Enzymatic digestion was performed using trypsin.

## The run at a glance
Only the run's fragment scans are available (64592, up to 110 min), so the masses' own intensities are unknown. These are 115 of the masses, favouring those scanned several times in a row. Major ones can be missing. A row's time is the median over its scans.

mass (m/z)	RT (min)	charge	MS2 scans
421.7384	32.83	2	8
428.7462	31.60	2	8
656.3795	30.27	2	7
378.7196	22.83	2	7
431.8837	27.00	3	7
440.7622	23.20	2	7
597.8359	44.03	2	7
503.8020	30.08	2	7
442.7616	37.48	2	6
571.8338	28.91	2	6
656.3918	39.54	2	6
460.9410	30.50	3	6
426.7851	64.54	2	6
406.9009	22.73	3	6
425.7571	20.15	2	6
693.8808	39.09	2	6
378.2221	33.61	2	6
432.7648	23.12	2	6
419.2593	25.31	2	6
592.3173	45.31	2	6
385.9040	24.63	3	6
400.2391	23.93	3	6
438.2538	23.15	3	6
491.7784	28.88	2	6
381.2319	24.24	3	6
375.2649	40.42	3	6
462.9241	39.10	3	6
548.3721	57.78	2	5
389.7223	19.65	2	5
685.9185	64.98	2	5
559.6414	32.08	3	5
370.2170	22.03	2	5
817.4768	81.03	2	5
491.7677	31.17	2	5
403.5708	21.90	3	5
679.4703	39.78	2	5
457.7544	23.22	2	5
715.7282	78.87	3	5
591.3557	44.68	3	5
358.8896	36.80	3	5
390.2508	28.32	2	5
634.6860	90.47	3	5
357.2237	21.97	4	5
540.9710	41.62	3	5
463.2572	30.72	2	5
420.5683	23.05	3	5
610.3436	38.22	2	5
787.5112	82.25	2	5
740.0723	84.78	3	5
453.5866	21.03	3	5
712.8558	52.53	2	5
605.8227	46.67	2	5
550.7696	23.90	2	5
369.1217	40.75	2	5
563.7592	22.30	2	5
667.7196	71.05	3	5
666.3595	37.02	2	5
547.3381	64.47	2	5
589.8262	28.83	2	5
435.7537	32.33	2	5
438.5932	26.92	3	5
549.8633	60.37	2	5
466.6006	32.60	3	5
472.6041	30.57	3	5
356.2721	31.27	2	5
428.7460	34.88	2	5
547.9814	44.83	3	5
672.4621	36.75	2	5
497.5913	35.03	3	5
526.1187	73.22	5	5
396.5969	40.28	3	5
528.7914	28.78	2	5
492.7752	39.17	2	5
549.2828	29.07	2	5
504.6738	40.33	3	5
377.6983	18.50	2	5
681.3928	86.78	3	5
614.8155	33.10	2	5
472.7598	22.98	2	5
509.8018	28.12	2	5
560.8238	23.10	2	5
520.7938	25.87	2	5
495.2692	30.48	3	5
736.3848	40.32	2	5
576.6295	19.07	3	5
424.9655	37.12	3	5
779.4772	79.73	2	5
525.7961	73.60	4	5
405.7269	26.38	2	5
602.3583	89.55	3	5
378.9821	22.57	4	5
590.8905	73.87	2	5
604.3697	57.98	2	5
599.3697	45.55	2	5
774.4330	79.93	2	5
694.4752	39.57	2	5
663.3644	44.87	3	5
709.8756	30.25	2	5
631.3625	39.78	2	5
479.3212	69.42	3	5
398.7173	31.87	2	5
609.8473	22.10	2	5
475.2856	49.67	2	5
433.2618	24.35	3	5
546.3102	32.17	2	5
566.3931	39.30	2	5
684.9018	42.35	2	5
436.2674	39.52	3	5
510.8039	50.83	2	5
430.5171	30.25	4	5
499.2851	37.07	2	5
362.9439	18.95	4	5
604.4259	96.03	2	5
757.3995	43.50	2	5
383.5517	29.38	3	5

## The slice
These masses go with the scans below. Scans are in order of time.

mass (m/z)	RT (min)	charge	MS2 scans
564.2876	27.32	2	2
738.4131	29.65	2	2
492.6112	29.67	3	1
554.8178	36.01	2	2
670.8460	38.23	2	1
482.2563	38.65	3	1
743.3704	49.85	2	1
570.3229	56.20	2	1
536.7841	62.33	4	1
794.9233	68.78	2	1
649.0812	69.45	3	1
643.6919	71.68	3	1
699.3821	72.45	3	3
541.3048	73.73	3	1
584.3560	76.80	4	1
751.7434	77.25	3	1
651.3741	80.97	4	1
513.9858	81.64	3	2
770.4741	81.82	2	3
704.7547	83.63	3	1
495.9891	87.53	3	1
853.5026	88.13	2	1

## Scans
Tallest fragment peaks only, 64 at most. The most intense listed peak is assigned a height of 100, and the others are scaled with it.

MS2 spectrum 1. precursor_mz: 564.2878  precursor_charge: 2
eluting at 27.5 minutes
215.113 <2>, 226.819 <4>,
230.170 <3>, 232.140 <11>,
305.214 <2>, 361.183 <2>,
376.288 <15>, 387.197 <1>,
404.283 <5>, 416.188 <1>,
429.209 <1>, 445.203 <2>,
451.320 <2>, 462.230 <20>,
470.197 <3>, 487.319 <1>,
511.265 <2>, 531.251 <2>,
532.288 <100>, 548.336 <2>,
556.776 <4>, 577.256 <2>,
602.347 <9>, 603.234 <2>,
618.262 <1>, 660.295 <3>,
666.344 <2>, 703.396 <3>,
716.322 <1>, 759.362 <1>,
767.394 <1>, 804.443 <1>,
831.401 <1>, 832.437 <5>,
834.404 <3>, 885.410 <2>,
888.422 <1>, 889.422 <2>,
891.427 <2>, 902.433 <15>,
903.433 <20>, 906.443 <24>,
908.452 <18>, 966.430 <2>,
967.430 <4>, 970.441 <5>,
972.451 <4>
Labelled peaks: 232.14 y2 +GR | 361.18 y3 +E | 462.23 y4 +T | 577.26 y5 +D | 404.28 b1 +(tmtpro)-V | 666.34 b3 +M(ox)D | 767.39 b4 +T | 215.11 y2-NH3 | 445.20 y4-NH3 | 660.30 y6-CH4SO | 487.32 b2-CH4SO | 602.35 b3-CH4SO | 703.40 b4-CH4SO | 832.44 b5-CH4SO | 376.29 a1 | 532.29 p-CH4SO²⁺ | 305.21 intact tag
Likeliest peptide: (tmtpro)-VM(ox)DTEGR (prob. 99%)

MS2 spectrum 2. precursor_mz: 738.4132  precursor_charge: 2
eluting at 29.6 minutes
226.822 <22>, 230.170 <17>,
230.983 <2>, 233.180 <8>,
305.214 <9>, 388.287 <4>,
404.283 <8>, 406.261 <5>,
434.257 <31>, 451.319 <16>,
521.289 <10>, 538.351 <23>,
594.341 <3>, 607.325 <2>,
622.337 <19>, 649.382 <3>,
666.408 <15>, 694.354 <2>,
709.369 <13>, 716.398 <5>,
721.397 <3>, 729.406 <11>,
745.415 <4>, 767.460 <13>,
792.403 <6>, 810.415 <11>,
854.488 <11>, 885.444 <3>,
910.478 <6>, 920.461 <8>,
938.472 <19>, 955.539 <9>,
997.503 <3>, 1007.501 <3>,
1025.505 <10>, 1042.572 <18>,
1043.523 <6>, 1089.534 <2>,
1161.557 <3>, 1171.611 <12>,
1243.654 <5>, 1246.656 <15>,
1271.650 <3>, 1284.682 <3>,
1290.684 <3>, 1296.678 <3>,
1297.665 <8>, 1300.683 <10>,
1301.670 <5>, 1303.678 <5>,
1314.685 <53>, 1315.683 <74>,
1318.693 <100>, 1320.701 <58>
Labelled peaks: 451.32 y1 +K(tmtpro) | 538.35 y2 +S | 666.41 y3 +Q | 767.46 y4 +T | 854.49 y5 +S | 955.54 y6 +T | 1042.57 y7 +S | 434.26 b1 +(tmtpro)-E | 521.29 b2 +S | 622.34 b3 +T | 709.37 b4 +S | 810.42 b5 +T | 938.47 b6 +Q | 1025.51 b7 +S | 649.38 y3-NH3 | 792.40 b5-H2O | 920.46 b6-H2O | 1007.50 b7-H2O | 406.26 a1 | 594.34 a3 | 910.48 a6 | 729.41 p-H2O²⁺ | 305.21 intact tag
Likeliest peptide: (tmtpro)-ESTSTQSK(tmtpro) (prob. 99%)

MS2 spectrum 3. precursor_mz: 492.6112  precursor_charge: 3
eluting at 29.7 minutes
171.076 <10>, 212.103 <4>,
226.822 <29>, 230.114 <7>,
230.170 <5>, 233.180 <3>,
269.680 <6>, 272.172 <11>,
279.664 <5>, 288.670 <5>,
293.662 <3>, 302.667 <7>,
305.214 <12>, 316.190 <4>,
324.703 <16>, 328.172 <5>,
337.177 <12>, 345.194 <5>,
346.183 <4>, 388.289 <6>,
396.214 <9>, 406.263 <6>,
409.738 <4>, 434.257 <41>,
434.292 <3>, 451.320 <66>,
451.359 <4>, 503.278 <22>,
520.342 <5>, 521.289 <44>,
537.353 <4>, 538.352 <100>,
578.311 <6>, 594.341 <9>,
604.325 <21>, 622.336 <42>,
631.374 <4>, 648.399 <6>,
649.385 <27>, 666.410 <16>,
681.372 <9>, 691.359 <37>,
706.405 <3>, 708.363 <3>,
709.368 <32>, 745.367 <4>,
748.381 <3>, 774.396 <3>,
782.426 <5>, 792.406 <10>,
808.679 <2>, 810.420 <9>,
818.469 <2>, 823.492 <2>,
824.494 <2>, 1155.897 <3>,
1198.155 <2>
Same neutral mass as scan 2, in a different charge state and at about the same time. Shared peaks include scan 2's b1, b2, b3, b4, b5, y1, y2 and y3.
Labelled peaks: 451.32 y1 +K(tmtpro) | 538.35 y2 +S | 269.68 y2²⁺ | 666.41 y3 +Q | 434.26 b1 +(tmtpro)-E | 521.29 b2 +S | 622.34 b3 +T | 709.37 b4 +S | 810.42 b5 +T | 434.29 y1-NH3 | 520.34 y2-H2O | 648.40 y3-H2O | 649.39 y3-NH3 | 324.70 y3-H2O²⁺ | 503.28 b2-H2O | 604.33 b3-H2O | 691.36 b4-H2O | 792.41 b5-H2O | 406.26 a1 | 594.34 a3 | 681.37 a4 | 782.43 a5 | 212.10 int TQ-H2O | 230.11 int TQ | 305.21 intact tag
Likeliest peptide: (tmtpro)-ESTSTQSK(tmtpro) (prob. 99%)

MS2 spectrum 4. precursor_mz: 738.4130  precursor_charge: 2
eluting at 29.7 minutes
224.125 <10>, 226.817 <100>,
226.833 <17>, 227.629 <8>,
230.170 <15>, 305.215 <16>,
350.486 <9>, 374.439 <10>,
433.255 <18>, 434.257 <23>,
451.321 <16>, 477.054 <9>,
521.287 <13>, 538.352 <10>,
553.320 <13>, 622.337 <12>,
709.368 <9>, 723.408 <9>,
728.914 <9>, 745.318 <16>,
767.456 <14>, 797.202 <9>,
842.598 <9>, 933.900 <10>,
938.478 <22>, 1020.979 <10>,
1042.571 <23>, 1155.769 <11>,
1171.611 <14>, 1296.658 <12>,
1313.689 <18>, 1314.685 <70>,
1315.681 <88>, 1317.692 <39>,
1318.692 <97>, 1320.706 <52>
The same neutral mass as scan 3, at another charge and at about the same time. Recurring here: scan 3's b1, b2, b3, b4, y1 and y2.
Labelled peaks: 451.32 y1 +K(tmtpro) | 538.35 y2 +S | 767.46 y4 +TQ | 1042.57 y7 +STS | 434.26 b1 +(tmtpro)-E | 521.29 b2 +S | 622.34 b3 +T | 709.37 b4 +S | 938.48 b6 +TQ | 305.22 intact tag
Likeliest peptide: (tmtpro)-ESTSTQSK(tmtpro) (prob. 99%)

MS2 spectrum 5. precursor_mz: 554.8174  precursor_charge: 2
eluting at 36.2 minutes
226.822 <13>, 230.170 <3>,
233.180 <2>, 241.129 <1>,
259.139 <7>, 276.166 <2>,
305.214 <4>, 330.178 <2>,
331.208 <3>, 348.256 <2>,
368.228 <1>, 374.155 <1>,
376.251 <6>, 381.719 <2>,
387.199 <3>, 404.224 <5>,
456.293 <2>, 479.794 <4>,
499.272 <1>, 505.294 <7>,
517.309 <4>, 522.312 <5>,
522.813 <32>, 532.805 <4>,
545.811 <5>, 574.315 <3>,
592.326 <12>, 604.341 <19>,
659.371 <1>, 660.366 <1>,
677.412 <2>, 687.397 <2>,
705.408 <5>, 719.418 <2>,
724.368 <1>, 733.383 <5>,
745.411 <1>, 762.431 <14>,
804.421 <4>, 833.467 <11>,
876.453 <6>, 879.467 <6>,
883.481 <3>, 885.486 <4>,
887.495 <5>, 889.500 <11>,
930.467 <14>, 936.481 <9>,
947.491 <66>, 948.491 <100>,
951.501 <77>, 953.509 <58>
Labelled peaks: 276.17 y2 +TR | 404.22 y4 +GA | 517.31 y5 +L | 604.34 y6 +S | 733.38 y7 +E | 376.25 b1 +(tmtpro)-A | 505.29 b2 +E | 592.33 b3 +S | 705.41 b4 +L | 762.43 b5 +G | 833.47 b6 +A | 259.14 y2-NH3 | 330.18 y3-NH3 | 387.20 y4-NH3 | 574.32 b3-H2O | 687.40 b4-H2O | 348.26 a1 | 677.41 a4 | 545.81 p-H2O²⁺ | 305.21 intact tag
Likeliest peptide: (tmtpro)-AESLGATR (prob. 99%)

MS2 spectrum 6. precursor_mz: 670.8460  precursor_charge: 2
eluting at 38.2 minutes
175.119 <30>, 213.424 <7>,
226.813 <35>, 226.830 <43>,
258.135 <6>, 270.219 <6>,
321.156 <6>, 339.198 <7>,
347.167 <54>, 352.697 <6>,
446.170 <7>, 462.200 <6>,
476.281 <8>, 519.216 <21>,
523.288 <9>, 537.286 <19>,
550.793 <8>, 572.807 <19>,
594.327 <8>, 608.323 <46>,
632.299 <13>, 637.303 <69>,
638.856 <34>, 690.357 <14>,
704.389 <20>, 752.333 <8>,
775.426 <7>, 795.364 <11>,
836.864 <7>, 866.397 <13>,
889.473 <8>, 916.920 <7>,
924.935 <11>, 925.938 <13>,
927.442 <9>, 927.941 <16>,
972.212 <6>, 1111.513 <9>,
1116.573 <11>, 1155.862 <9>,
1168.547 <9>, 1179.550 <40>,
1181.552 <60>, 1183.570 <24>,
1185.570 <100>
Labelled peaks: 175.12 y1 +R | 637.30 y5 | 752.33 y6 +D | 476.28 b2 +(tmtpro)-GN | 704.39 b4 +LD | 775.43 b5 +A | 889.47 b6 +N | 321.16 y2-NH3
Likeliest peptide: (tmtpro)-GNLDANNYR (prob. 90%)

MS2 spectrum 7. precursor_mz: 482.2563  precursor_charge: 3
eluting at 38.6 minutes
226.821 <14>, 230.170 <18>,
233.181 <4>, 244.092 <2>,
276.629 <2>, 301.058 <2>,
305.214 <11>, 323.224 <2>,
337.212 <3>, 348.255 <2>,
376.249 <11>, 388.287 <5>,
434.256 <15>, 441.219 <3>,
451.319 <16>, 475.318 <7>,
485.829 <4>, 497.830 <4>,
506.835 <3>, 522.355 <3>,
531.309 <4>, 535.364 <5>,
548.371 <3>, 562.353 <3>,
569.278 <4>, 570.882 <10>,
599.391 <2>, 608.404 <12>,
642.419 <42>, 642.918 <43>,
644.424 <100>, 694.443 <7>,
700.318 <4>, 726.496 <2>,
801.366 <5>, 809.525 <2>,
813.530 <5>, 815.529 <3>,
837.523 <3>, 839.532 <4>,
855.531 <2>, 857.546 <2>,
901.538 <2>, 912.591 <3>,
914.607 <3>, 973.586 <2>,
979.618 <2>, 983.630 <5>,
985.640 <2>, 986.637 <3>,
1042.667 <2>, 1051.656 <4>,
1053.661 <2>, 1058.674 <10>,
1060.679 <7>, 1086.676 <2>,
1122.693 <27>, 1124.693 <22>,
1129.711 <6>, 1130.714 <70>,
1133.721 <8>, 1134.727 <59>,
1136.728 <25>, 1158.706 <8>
Labelled peaks: 441.22 y3 +HER | 569.28 y4 +Q | 700.32 y5 +M | 801.37 y6 +T | 434.26 b1 +(tmtpro)-E | 531.31 b2 +P | 276.63 y4-NH3²⁺ | 305.21 intact tag
Likeliest peptide: (tmtpro)-EPLTMQHER (prob. 90%)

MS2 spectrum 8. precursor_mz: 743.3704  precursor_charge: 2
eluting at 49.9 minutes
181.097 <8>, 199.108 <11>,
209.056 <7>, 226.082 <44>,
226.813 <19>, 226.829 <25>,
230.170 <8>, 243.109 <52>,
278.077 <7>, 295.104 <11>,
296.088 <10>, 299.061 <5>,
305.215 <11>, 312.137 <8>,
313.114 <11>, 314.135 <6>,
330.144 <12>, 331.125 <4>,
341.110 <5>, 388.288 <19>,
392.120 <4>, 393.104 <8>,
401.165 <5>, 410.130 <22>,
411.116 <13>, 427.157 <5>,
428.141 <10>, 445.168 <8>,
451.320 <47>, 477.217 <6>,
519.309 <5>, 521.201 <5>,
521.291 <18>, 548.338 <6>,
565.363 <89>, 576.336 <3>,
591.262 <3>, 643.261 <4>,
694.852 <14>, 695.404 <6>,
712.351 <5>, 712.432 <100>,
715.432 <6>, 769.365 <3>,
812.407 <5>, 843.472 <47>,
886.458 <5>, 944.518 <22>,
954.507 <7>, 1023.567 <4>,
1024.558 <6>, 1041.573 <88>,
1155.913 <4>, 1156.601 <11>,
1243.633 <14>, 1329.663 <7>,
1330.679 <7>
Labelled peaks: 451.32 y1 +K(tmtpro) | 565.36 y2 +N | 712.43 y3 +F | 843.47 y4 +M | 944.52 y5 +T | 1041.57 y6 +P | 521.29 y6²⁺ | 1156.60 y7 +D | 1243.63 y8 +S | 243.11 b2 +NQ | 330.14 b3 +S | 445.17 b4 +D | 548.34 y2-NH3 | 695.40 y3-NH3 | 1023.57 y6-H2O | 226.08 b2-NH3 | 313.11 b3-NH3 | 427.16 b4-H2O | 428.14 b4-NH3 | 181.10 int PT-H2O | 199.11 int PT | 314.14 int DPT | 331.13 int QSD | 401.17 int SDPT | 477.22 int PTMF | 591.26 int PTMFN | 305.22 intact tag
Likeliest peptide: NQSDPTMFNK(tmtpro) (prob. 99%)

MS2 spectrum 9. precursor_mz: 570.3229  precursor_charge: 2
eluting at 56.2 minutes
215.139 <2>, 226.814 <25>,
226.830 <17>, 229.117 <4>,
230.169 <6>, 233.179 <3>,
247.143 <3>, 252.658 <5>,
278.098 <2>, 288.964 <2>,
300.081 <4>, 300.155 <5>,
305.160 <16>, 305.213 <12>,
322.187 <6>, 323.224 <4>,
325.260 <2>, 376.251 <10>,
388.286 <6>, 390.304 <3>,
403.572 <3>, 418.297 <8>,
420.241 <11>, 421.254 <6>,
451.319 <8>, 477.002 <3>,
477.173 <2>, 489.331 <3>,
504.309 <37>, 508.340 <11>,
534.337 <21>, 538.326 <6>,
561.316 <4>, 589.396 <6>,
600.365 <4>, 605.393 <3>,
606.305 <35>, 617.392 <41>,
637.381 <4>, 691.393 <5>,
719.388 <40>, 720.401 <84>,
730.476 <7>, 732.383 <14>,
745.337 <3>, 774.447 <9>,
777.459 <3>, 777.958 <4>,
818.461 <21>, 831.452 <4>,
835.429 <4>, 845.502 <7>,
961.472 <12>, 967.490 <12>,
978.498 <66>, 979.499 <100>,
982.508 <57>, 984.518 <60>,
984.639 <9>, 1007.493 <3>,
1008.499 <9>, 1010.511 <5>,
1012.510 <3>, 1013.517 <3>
Labelled peaks: 322.19 y2 +FR | 421.25 y3 +V | 534.34 y4 +I | 720.40 y6 +GE | 420.24 b1 +(tmtpro)-D | 606.31 b3 +GE | 719.39 b4 +I | 818.46 b5 +V | 305.16 y2-NH3 | 691.39 a4 | 561.32 p-H2O²⁺ | 300.16 int GEI | 305.21 intact tag
Likeliest peptide: (tmtpro)-DGEIVFR (prob. 80%)

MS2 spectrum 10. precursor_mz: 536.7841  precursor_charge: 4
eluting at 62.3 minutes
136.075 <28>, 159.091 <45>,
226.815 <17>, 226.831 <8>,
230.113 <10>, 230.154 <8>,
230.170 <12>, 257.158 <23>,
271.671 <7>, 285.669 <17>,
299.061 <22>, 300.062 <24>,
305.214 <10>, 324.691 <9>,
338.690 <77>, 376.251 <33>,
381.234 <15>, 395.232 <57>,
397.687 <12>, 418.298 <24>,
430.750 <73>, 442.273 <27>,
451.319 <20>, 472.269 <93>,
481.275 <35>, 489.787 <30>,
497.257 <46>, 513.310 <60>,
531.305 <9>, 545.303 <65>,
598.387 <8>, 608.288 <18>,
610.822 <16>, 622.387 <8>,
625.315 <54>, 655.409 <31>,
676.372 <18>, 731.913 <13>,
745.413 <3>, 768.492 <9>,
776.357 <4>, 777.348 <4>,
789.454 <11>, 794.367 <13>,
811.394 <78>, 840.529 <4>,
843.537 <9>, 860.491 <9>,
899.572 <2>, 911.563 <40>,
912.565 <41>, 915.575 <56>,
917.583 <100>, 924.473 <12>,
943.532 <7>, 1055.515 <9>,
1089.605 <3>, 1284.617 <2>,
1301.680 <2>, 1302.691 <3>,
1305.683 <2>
Labelled peaks: 497.26 y4 | 625.32 y5 +Q | 811.39 y6 +W | 924.47 y7 +I | 1055.52 y8 +M | 1284.62 y10 +TQ | 376.25 b1 +(tmtpro)-A | 513.31 b2 +H | 257.16 b2²⁺ | 676.37 b3 +Y | 338.69 b3²⁺ | 789.45 b4 +L | 395.23 b4²⁺ | 860.49 b5 +A | 430.75 b5²⁺ | 481.28 b6²⁺ +T | 1089.61 b7 +Q | 545.30 b7²⁺ | 610.82 b8²⁺ +M | 608.29 y5-NH3 | 794.37 y6-NH3 | 397.69 y6-NH3²⁺ | 943.53 b6-H2O | 472.27 b6-H2O²⁺ | 230.11 int TQ | 136.08 imm Y | 159.09 imm W | 305.21 intact tag
Likeliest peptide: (tmtpro)-AHYLATQMIWQANHR (prob. 99%)

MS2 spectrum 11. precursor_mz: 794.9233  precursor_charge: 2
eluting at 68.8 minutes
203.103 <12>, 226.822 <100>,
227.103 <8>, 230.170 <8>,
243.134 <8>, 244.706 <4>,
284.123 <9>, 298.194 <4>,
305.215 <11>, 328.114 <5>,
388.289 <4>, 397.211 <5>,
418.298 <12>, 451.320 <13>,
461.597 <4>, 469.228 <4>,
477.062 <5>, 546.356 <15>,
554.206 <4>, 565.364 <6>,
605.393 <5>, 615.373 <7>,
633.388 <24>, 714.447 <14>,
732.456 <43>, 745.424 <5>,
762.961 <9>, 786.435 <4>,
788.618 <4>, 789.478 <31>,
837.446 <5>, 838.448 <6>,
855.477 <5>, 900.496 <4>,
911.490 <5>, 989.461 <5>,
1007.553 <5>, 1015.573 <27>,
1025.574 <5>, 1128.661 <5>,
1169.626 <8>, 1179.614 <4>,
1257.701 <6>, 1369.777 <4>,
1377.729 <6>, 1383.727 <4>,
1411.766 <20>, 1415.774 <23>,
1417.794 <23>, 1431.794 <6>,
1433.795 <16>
Labelled peaks: 203.10 y2 +SP | 418.30 b1 +(tmtpro)-L | 546.36 b2 +Q | 633.39 b3 +S | 732.46 b4 +V | 789.48 b5 +G | 1015.57 b7 +PE | 1128.66 b8 +L | 1257.70 b9 +E | 615.37 b3-H2O | 714.45 b4-H2O | 605.39 a3 | 284.12 int GPE | 469.23 int PELE | 305.22 intact tag
Likeliest peptide: (tmtpro)-LQSVGPELEESP (prob. 99%)

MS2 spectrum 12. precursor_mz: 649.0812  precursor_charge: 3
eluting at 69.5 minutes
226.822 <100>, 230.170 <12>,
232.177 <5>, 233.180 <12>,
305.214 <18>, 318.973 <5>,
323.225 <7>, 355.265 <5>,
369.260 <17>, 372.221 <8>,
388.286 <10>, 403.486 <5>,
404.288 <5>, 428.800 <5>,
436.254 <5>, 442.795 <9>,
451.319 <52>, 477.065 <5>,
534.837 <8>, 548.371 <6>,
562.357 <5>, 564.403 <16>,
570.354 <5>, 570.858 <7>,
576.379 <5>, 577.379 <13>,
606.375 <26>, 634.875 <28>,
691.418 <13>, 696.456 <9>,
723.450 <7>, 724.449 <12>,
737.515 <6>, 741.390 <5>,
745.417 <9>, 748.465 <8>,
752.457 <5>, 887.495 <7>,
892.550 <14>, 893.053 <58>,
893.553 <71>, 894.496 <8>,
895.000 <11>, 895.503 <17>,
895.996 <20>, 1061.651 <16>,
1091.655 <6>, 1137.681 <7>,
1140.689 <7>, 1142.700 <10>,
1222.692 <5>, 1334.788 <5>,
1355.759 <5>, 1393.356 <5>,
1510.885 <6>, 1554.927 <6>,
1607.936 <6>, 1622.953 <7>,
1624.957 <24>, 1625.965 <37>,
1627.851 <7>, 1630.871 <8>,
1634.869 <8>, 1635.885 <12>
Labelled peaks: 451.32 y1 +K(tmtpro) | 564.40 y2 +I | 1061.65 y7 | 737.52 b1 +(tmtpro)-K(tmtpro) | 369.26 b1²⁺ | 442.80 b2²⁺ +F | 534.84 b4²⁺ +PS | 570.35 b5²⁺ +A | 634.88 b6²⁺ +E | 691.42 b7²⁺ +L | 305.21 intact tag | 570.86 b5²⁺ 13C
Likeliest peptide: (tmtpro)-K(tmtpro)FPSAELIK(tmtpro) (prob. 99%)

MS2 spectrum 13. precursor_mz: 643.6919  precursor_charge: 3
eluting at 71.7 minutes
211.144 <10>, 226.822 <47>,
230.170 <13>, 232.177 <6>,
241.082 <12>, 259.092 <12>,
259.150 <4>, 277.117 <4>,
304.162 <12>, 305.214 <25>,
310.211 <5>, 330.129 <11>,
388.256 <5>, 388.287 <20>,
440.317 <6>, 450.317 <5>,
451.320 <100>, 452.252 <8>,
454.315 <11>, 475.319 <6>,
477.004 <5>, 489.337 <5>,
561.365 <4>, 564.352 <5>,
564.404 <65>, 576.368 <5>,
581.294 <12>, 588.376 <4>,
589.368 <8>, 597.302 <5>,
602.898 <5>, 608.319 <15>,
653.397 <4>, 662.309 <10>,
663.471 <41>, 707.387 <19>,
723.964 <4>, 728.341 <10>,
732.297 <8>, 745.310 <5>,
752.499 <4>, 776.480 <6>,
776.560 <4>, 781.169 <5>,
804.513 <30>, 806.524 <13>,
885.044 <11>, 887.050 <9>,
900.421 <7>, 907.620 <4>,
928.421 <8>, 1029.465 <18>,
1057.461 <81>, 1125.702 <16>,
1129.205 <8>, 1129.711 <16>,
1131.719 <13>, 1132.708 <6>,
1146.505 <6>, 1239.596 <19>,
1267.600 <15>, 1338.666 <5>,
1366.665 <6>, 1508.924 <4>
Labelled peaks: none made
Likeliest peptide: unidentified

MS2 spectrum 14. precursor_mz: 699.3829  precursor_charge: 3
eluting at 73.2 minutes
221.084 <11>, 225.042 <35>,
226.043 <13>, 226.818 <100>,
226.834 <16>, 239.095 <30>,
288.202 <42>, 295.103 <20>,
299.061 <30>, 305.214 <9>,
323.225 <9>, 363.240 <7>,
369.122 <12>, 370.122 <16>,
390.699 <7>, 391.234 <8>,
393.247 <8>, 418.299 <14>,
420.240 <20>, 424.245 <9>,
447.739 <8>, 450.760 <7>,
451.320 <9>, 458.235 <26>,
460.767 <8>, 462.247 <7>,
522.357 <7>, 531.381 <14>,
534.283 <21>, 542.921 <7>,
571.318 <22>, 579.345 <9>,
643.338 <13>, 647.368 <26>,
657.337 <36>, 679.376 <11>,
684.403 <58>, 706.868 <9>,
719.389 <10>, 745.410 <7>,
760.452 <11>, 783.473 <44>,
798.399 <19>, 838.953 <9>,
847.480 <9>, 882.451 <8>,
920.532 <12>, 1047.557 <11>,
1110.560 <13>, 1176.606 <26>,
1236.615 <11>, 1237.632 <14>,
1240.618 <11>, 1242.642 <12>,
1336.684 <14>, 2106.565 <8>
Labelled peaks: 458.24 y4 | 571.32 y5 +I | 684.40 y6 +I | 783.47 y7 +V | 920.53 y8 +H | 460.77 y8²⁺ | 1336.68 y12 | 838.95 y15²⁺ +NIL | 420.24 b1 +(tmtpro)-N(deam) | 534.28 b2 +N | 647.37 b3 +I | 760.45 b4 +L | 847.48 b5 +S | 1047.56 b7 +AE | 1176.61 b8 +E | 657.34 b9²⁺ +H | 706.87 b10²⁺ +V | 305.21 intact tag
Likeliest peptide: (tmtpro)-N(deam)NILSAEEHVIIPADR (prob. 99%)

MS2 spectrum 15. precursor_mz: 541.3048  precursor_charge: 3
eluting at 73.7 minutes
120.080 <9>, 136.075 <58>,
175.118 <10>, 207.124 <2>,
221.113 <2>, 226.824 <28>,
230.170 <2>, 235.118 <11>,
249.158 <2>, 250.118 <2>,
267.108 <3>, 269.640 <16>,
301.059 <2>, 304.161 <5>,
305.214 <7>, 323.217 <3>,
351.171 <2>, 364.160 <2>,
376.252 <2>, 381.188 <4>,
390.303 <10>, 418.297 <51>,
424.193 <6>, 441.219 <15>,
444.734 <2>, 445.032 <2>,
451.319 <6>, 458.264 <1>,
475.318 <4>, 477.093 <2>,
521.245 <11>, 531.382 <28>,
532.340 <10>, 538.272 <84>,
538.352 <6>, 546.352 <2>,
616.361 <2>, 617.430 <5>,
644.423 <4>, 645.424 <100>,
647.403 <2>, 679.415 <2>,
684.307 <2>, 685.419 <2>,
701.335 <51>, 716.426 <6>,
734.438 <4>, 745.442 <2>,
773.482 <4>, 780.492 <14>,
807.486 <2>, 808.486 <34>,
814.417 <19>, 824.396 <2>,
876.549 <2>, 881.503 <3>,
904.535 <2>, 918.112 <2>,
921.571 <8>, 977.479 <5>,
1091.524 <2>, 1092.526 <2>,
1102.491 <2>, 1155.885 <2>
Labelled peaks: 175.12 y1 +R | 304.16 y2 +E | 441.22 y3 +H | 221.11 y3²⁺ | 538.27 y4 +P | 269.64 y4²⁺ | 701.34 y5 +Y | 351.17 y5²⁺ | 814.42 y6 +L | 977.48 y7 +Y | 1091.52 y8 +N | 418.30 b1 +(tmtpro)-L | 531.38 b2 +I | 645.42 b3 +N | 808.49 b4 +Y | 921.57 b5 +L | 424.19 y3-NH3 | 521.25 y4-NH3 | 684.31 y5-NH3 | 904.54 b5-NH3 | 390.30 a1 | 617.43 a3 | 780.49 a4 | 207.12 int PH-CO | 235.12 int PH | 267.11 int HE | 364.16 int PHE | 136.08 imm Y | 305.21 intact tag | 1092.53 y8 13C
Likeliest peptide: (tmtpro)-LINYLYPHER (prob. 99%)

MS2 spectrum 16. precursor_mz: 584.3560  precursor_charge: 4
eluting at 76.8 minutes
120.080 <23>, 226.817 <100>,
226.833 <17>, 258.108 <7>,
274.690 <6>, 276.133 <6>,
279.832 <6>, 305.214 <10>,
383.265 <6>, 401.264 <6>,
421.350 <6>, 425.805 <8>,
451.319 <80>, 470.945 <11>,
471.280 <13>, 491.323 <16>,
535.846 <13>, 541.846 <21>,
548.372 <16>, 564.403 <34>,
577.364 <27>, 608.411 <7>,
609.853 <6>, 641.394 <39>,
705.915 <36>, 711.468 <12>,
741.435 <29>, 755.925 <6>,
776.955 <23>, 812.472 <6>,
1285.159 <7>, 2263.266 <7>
Labelled peaks: 451.32 y1 +K(tmtpro) | 564.40 y2 +I | 711.47 y3 +F | 425.81 b2²⁺ +(tmtpro)-K(tmtpro)I | 491.32 b3²⁺ +M | 541.85 b4²⁺ +T | 577.36 b5²⁺ +A | 641.39 b6²⁺ +Q | 705.92 b7²⁺ +E | 741.44 b8²⁺ +A | 776.96 b9²⁺ +A | 812.47 b10²⁺ +A | 258.11 int QE | 120.08 imm F | 305.21 intact tag
Likeliest peptide: (tmtpro)-K(tmtpro)IMTAQEAAAFIK(tmtpro) (prob. 99%)

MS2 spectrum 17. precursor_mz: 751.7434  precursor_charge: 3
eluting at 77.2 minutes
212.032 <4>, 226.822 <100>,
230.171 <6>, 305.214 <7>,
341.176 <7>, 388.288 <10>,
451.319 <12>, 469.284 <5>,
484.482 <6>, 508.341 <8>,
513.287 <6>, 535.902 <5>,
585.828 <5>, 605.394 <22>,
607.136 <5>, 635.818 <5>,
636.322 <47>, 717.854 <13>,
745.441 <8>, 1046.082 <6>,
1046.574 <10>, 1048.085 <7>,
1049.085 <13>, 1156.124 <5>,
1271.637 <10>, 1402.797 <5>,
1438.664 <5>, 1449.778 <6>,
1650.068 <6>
Labelled peaks: 451.32 y1 +K(tmtpro) | 508.34 y2 +G | 605.39 y3 +P | 513.29 b6²⁺ | 1271.64 b8 +MD | 636.32 b8²⁺ | 717.85 b9²⁺ +Y | 305.21 intact tag
Likeliest peptide: (tmtpro)-RNYSSIMDYLTPGK(tmtpro) (prob. 90%)

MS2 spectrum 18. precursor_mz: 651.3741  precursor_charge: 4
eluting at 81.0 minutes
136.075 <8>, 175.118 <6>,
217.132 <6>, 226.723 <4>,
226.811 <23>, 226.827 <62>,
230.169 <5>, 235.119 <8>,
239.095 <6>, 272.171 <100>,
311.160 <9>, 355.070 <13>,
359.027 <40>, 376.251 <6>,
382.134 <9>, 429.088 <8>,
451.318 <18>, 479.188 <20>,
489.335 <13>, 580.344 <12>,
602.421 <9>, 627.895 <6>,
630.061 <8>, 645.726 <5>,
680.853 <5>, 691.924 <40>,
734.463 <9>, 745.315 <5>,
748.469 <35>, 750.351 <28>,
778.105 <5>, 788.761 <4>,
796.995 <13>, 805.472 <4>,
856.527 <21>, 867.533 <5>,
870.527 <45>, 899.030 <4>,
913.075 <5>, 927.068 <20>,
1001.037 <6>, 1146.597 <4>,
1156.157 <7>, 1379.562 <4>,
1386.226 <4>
Labelled peaks: 175.12 y1 +R | 272.17 y2 +P | 750.35 y6 | 1001.04 y18²⁺ | 376.25 b1 +(tmtpro)-A | 489.34 b2 +I | 602.42 b3 +I | 627.90 b10²⁺ | 691.92 b11²⁺ +Q | 748.47 b12²⁺ +L | 797.00 b13²⁺ +P | 870.53 b14²⁺ +F | 927.07 b15²⁺ +I | 235.12 int PH | 382.13 int HED | 479.19 int PHED
Likeliest peptide: (tmtpro)-AIIAAGSRPIQLPFIPHEDPR (prob. 99%)

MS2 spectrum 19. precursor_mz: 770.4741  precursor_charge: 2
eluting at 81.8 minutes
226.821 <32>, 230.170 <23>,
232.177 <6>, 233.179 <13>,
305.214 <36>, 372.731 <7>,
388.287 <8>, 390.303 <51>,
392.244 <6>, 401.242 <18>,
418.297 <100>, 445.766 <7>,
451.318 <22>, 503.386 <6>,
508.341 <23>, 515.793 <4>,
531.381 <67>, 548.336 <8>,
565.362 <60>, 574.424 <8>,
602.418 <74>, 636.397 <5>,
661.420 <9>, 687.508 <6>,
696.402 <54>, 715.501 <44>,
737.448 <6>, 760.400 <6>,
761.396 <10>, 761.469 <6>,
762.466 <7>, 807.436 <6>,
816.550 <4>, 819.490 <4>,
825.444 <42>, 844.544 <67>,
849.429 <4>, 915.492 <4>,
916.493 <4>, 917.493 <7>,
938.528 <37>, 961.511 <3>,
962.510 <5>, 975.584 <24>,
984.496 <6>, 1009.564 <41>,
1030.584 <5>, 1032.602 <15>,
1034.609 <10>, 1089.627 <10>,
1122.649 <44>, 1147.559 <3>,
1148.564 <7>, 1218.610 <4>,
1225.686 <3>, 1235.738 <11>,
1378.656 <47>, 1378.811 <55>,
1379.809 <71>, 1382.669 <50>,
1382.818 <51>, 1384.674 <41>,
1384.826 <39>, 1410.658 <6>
Labelled peaks: 451.32 y1 +K(tmtpro) | 508.34 y2 +G | 565.36 y3 +G | 696.40 y4 +M | 825.44 y5 +E | 938.53 y6 +L | 1009.56 y7 +A | 1122.65 y8 +L | 418.30 b1 +(tmtpro)-I | 531.38 b2 +L | 602.42 b3 +A | 715.50 b4 +L | 844.54 b5 +E | 975.58 b6 +M | 1032.60 b7 +G | 1089.63 b8 +G | 548.34 y3-NH3 | 807.44 y5-H2O | 390.30 a1 | 503.39 a2 | 574.42 a3 | 687.51 a4 | 816.55 a5 | 761.47 p-H2O²⁺ | 305.21 intact tag
Likeliest peptide: (tmtpro)-ILALEMGGK(tmtpro) (prob. 99%)

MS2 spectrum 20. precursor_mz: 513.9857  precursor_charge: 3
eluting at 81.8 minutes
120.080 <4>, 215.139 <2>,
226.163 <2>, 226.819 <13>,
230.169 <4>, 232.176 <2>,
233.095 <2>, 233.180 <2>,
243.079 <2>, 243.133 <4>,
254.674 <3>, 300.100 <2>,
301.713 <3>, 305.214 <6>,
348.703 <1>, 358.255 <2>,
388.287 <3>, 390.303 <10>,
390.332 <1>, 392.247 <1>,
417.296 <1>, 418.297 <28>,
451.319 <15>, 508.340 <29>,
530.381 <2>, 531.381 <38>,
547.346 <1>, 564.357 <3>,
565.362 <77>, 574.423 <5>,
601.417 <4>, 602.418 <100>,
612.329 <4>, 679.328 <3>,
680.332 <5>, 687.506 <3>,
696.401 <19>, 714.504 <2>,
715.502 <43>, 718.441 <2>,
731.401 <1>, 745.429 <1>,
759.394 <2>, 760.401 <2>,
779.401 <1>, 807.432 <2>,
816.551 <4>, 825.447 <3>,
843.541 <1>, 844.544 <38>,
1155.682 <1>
The same neutral mass as scan 19, at another charge and at about the same time. The peaks in common include that scan's b3, b4, b5, y1, y2, y3, y4 and y5.
Labelled peaks: 451.32 y1 +K(tmtpro) | 226.16 y1²⁺ | 508.34 y2 +G | 254.67 y2²⁺ | 565.36 y3 +G | 696.40 y4 +M | 348.70 y4²⁺ | 825.45 y5 +E | 418.30 b1 +(tmtpro)-I | 531.38 b2 +L | 602.42 b3 +A | 715.50 b4 +L | 844.54 b5 +E | 807.43 y5-H2O | 390.30 a1 | 574.42 a3 | 687.51 a4 | 816.55 a5 | 215.14 int LE-CO | 243.13 int LE | 305.21 intact tag
Likeliest peptide: (tmtpro)-ILALEMGGK(tmtpro) (prob. 99%)

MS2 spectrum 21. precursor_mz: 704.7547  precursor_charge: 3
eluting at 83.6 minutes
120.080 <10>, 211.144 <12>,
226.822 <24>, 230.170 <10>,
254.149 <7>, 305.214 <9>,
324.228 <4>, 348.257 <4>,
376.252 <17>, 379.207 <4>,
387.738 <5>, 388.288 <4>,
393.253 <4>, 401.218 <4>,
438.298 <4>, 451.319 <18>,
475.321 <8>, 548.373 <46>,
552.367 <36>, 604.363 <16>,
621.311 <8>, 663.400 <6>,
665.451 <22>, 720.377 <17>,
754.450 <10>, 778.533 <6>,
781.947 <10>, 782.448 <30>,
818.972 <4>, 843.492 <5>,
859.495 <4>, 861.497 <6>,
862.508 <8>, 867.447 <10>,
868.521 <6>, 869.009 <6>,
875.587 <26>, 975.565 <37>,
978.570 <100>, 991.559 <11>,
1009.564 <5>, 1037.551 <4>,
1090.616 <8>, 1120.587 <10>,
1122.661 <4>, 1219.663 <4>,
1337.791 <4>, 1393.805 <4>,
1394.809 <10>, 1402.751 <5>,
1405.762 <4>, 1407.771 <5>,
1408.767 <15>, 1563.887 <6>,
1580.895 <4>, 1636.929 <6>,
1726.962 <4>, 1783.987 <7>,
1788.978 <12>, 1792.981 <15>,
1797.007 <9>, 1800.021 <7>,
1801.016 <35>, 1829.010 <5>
Labelled peaks: 451.32 y1 +K(tmtpro) | 552.37 y2 +T | 665.45 y3 +I | 778.53 y4 +L | 875.59 y5 +P | 438.30 y5²⁺ | 379.21 b3 +LHQ | 621.31 b5 +NQ | 720.38 b6 +V | 867.45 b7 +F | 1037.55 b9 +GL | 1120.59 b10-H2O | 1219.66 b11-H2O | 324.23 int PLI | 120.08 imm F | 305.21 intact tag
Likeliest peptide: LHQNQVFGLTVPLITK(tmtpro) (prob. 99%)

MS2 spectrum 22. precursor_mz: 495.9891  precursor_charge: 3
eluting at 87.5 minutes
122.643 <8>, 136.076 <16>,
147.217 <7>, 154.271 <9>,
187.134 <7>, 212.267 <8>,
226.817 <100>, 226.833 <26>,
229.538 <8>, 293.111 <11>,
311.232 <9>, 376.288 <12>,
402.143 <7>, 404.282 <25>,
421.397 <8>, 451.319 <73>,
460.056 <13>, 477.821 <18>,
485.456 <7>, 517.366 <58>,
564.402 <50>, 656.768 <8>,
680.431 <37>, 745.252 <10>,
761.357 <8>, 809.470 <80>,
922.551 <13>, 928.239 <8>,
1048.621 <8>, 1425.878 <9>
Labelled peaks: 451.32 y1 +K(tmtpro) | 564.40 y2 +L | 404.28 b1 +(tmtpro)-V | 517.37 b2 +L | 680.43 b3 +Y | 809.47 b4 +E | 922.55 b5 +I | 376.29 a1 | 293.11 int YE | 136.08 imm Y
Likeliest peptide: (tmtpro)-VLYEILK(tmtpro) (prob. 99%)

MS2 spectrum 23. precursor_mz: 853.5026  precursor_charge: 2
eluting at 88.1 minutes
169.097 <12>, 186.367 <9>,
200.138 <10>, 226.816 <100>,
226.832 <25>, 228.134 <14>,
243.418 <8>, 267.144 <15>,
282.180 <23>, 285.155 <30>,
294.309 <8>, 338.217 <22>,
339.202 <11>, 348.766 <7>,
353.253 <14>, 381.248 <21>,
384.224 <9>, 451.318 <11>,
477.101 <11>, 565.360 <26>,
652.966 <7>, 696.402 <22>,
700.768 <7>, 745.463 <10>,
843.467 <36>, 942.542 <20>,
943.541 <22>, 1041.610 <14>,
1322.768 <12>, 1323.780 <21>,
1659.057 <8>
Labelled peaks: 451.32 y1 +K(tmtpro) | 565.36 y2 +N | 696.40 y3 +M | 843.47 y4 +F | 942.54 y5 +V | 1041.61 y6 +V | 1322.77 y9 +PAL | 228.13 b2 +QV | 285.16 b3 +G | 384.22 b4 +V | 267.14 b3-H2O | 200.14 a2 | 282.18 int PAL | 381.25 int VPAL | 943.54 y5 13C
Likeliest peptide: QVGVPALVVFMNK(tmtpro) (prob. 99%)

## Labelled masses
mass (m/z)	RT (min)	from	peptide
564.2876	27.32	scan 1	(tmtpro)-VM(ox)DTEGR
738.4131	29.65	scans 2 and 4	(tmtpro)-ESTSTQSK(tmtpro)
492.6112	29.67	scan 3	(tmtpro)-ESTSTQSK(tmtpro)
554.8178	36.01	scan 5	(tmtpro)-AESLGATR
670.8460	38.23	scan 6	(tmtpro)-GNLDANNYR
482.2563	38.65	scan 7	(tmtpro)-EPLTMQHER
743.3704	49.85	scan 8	NQSDPTMFNK(tmtpro)
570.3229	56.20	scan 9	(tmtpro)-DGEIVFR (uncertain)
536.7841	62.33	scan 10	(tmtpro)-AHYLATQMIWQANHR
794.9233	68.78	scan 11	(tmtpro)-LQSVGPELEESP
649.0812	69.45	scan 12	(tmtpro)-K(tmtpro)FPSAELIK(tmtpro)
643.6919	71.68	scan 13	unknown
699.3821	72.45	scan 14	(tmtpro)-N(deam)NILSAEEHVIIPADR
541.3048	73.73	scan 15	(tmtpro)-LINYLYPHER
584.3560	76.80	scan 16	(tmtpro)-K(tmtpro)IMTAQEAAAFIK(tmtpro)
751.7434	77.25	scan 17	(tmtpro)-RNYSSIMDYLTPGK(tmtpro)
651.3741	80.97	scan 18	(tmtpro)-AIIAAGSRPIQLPFIPHEDPR
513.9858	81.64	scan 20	(tmtpro)-ILALEMGGK(tmtpro)
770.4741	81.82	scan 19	(tmtpro)-ILALEMGGK(tmtpro)
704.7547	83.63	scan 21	LHQNQVFGLTVPLITK(tmtpro)
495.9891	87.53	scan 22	(tmtpro)-VLYEILK(tmtpro)
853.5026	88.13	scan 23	QVGVPALVVFMNK(tmtpro)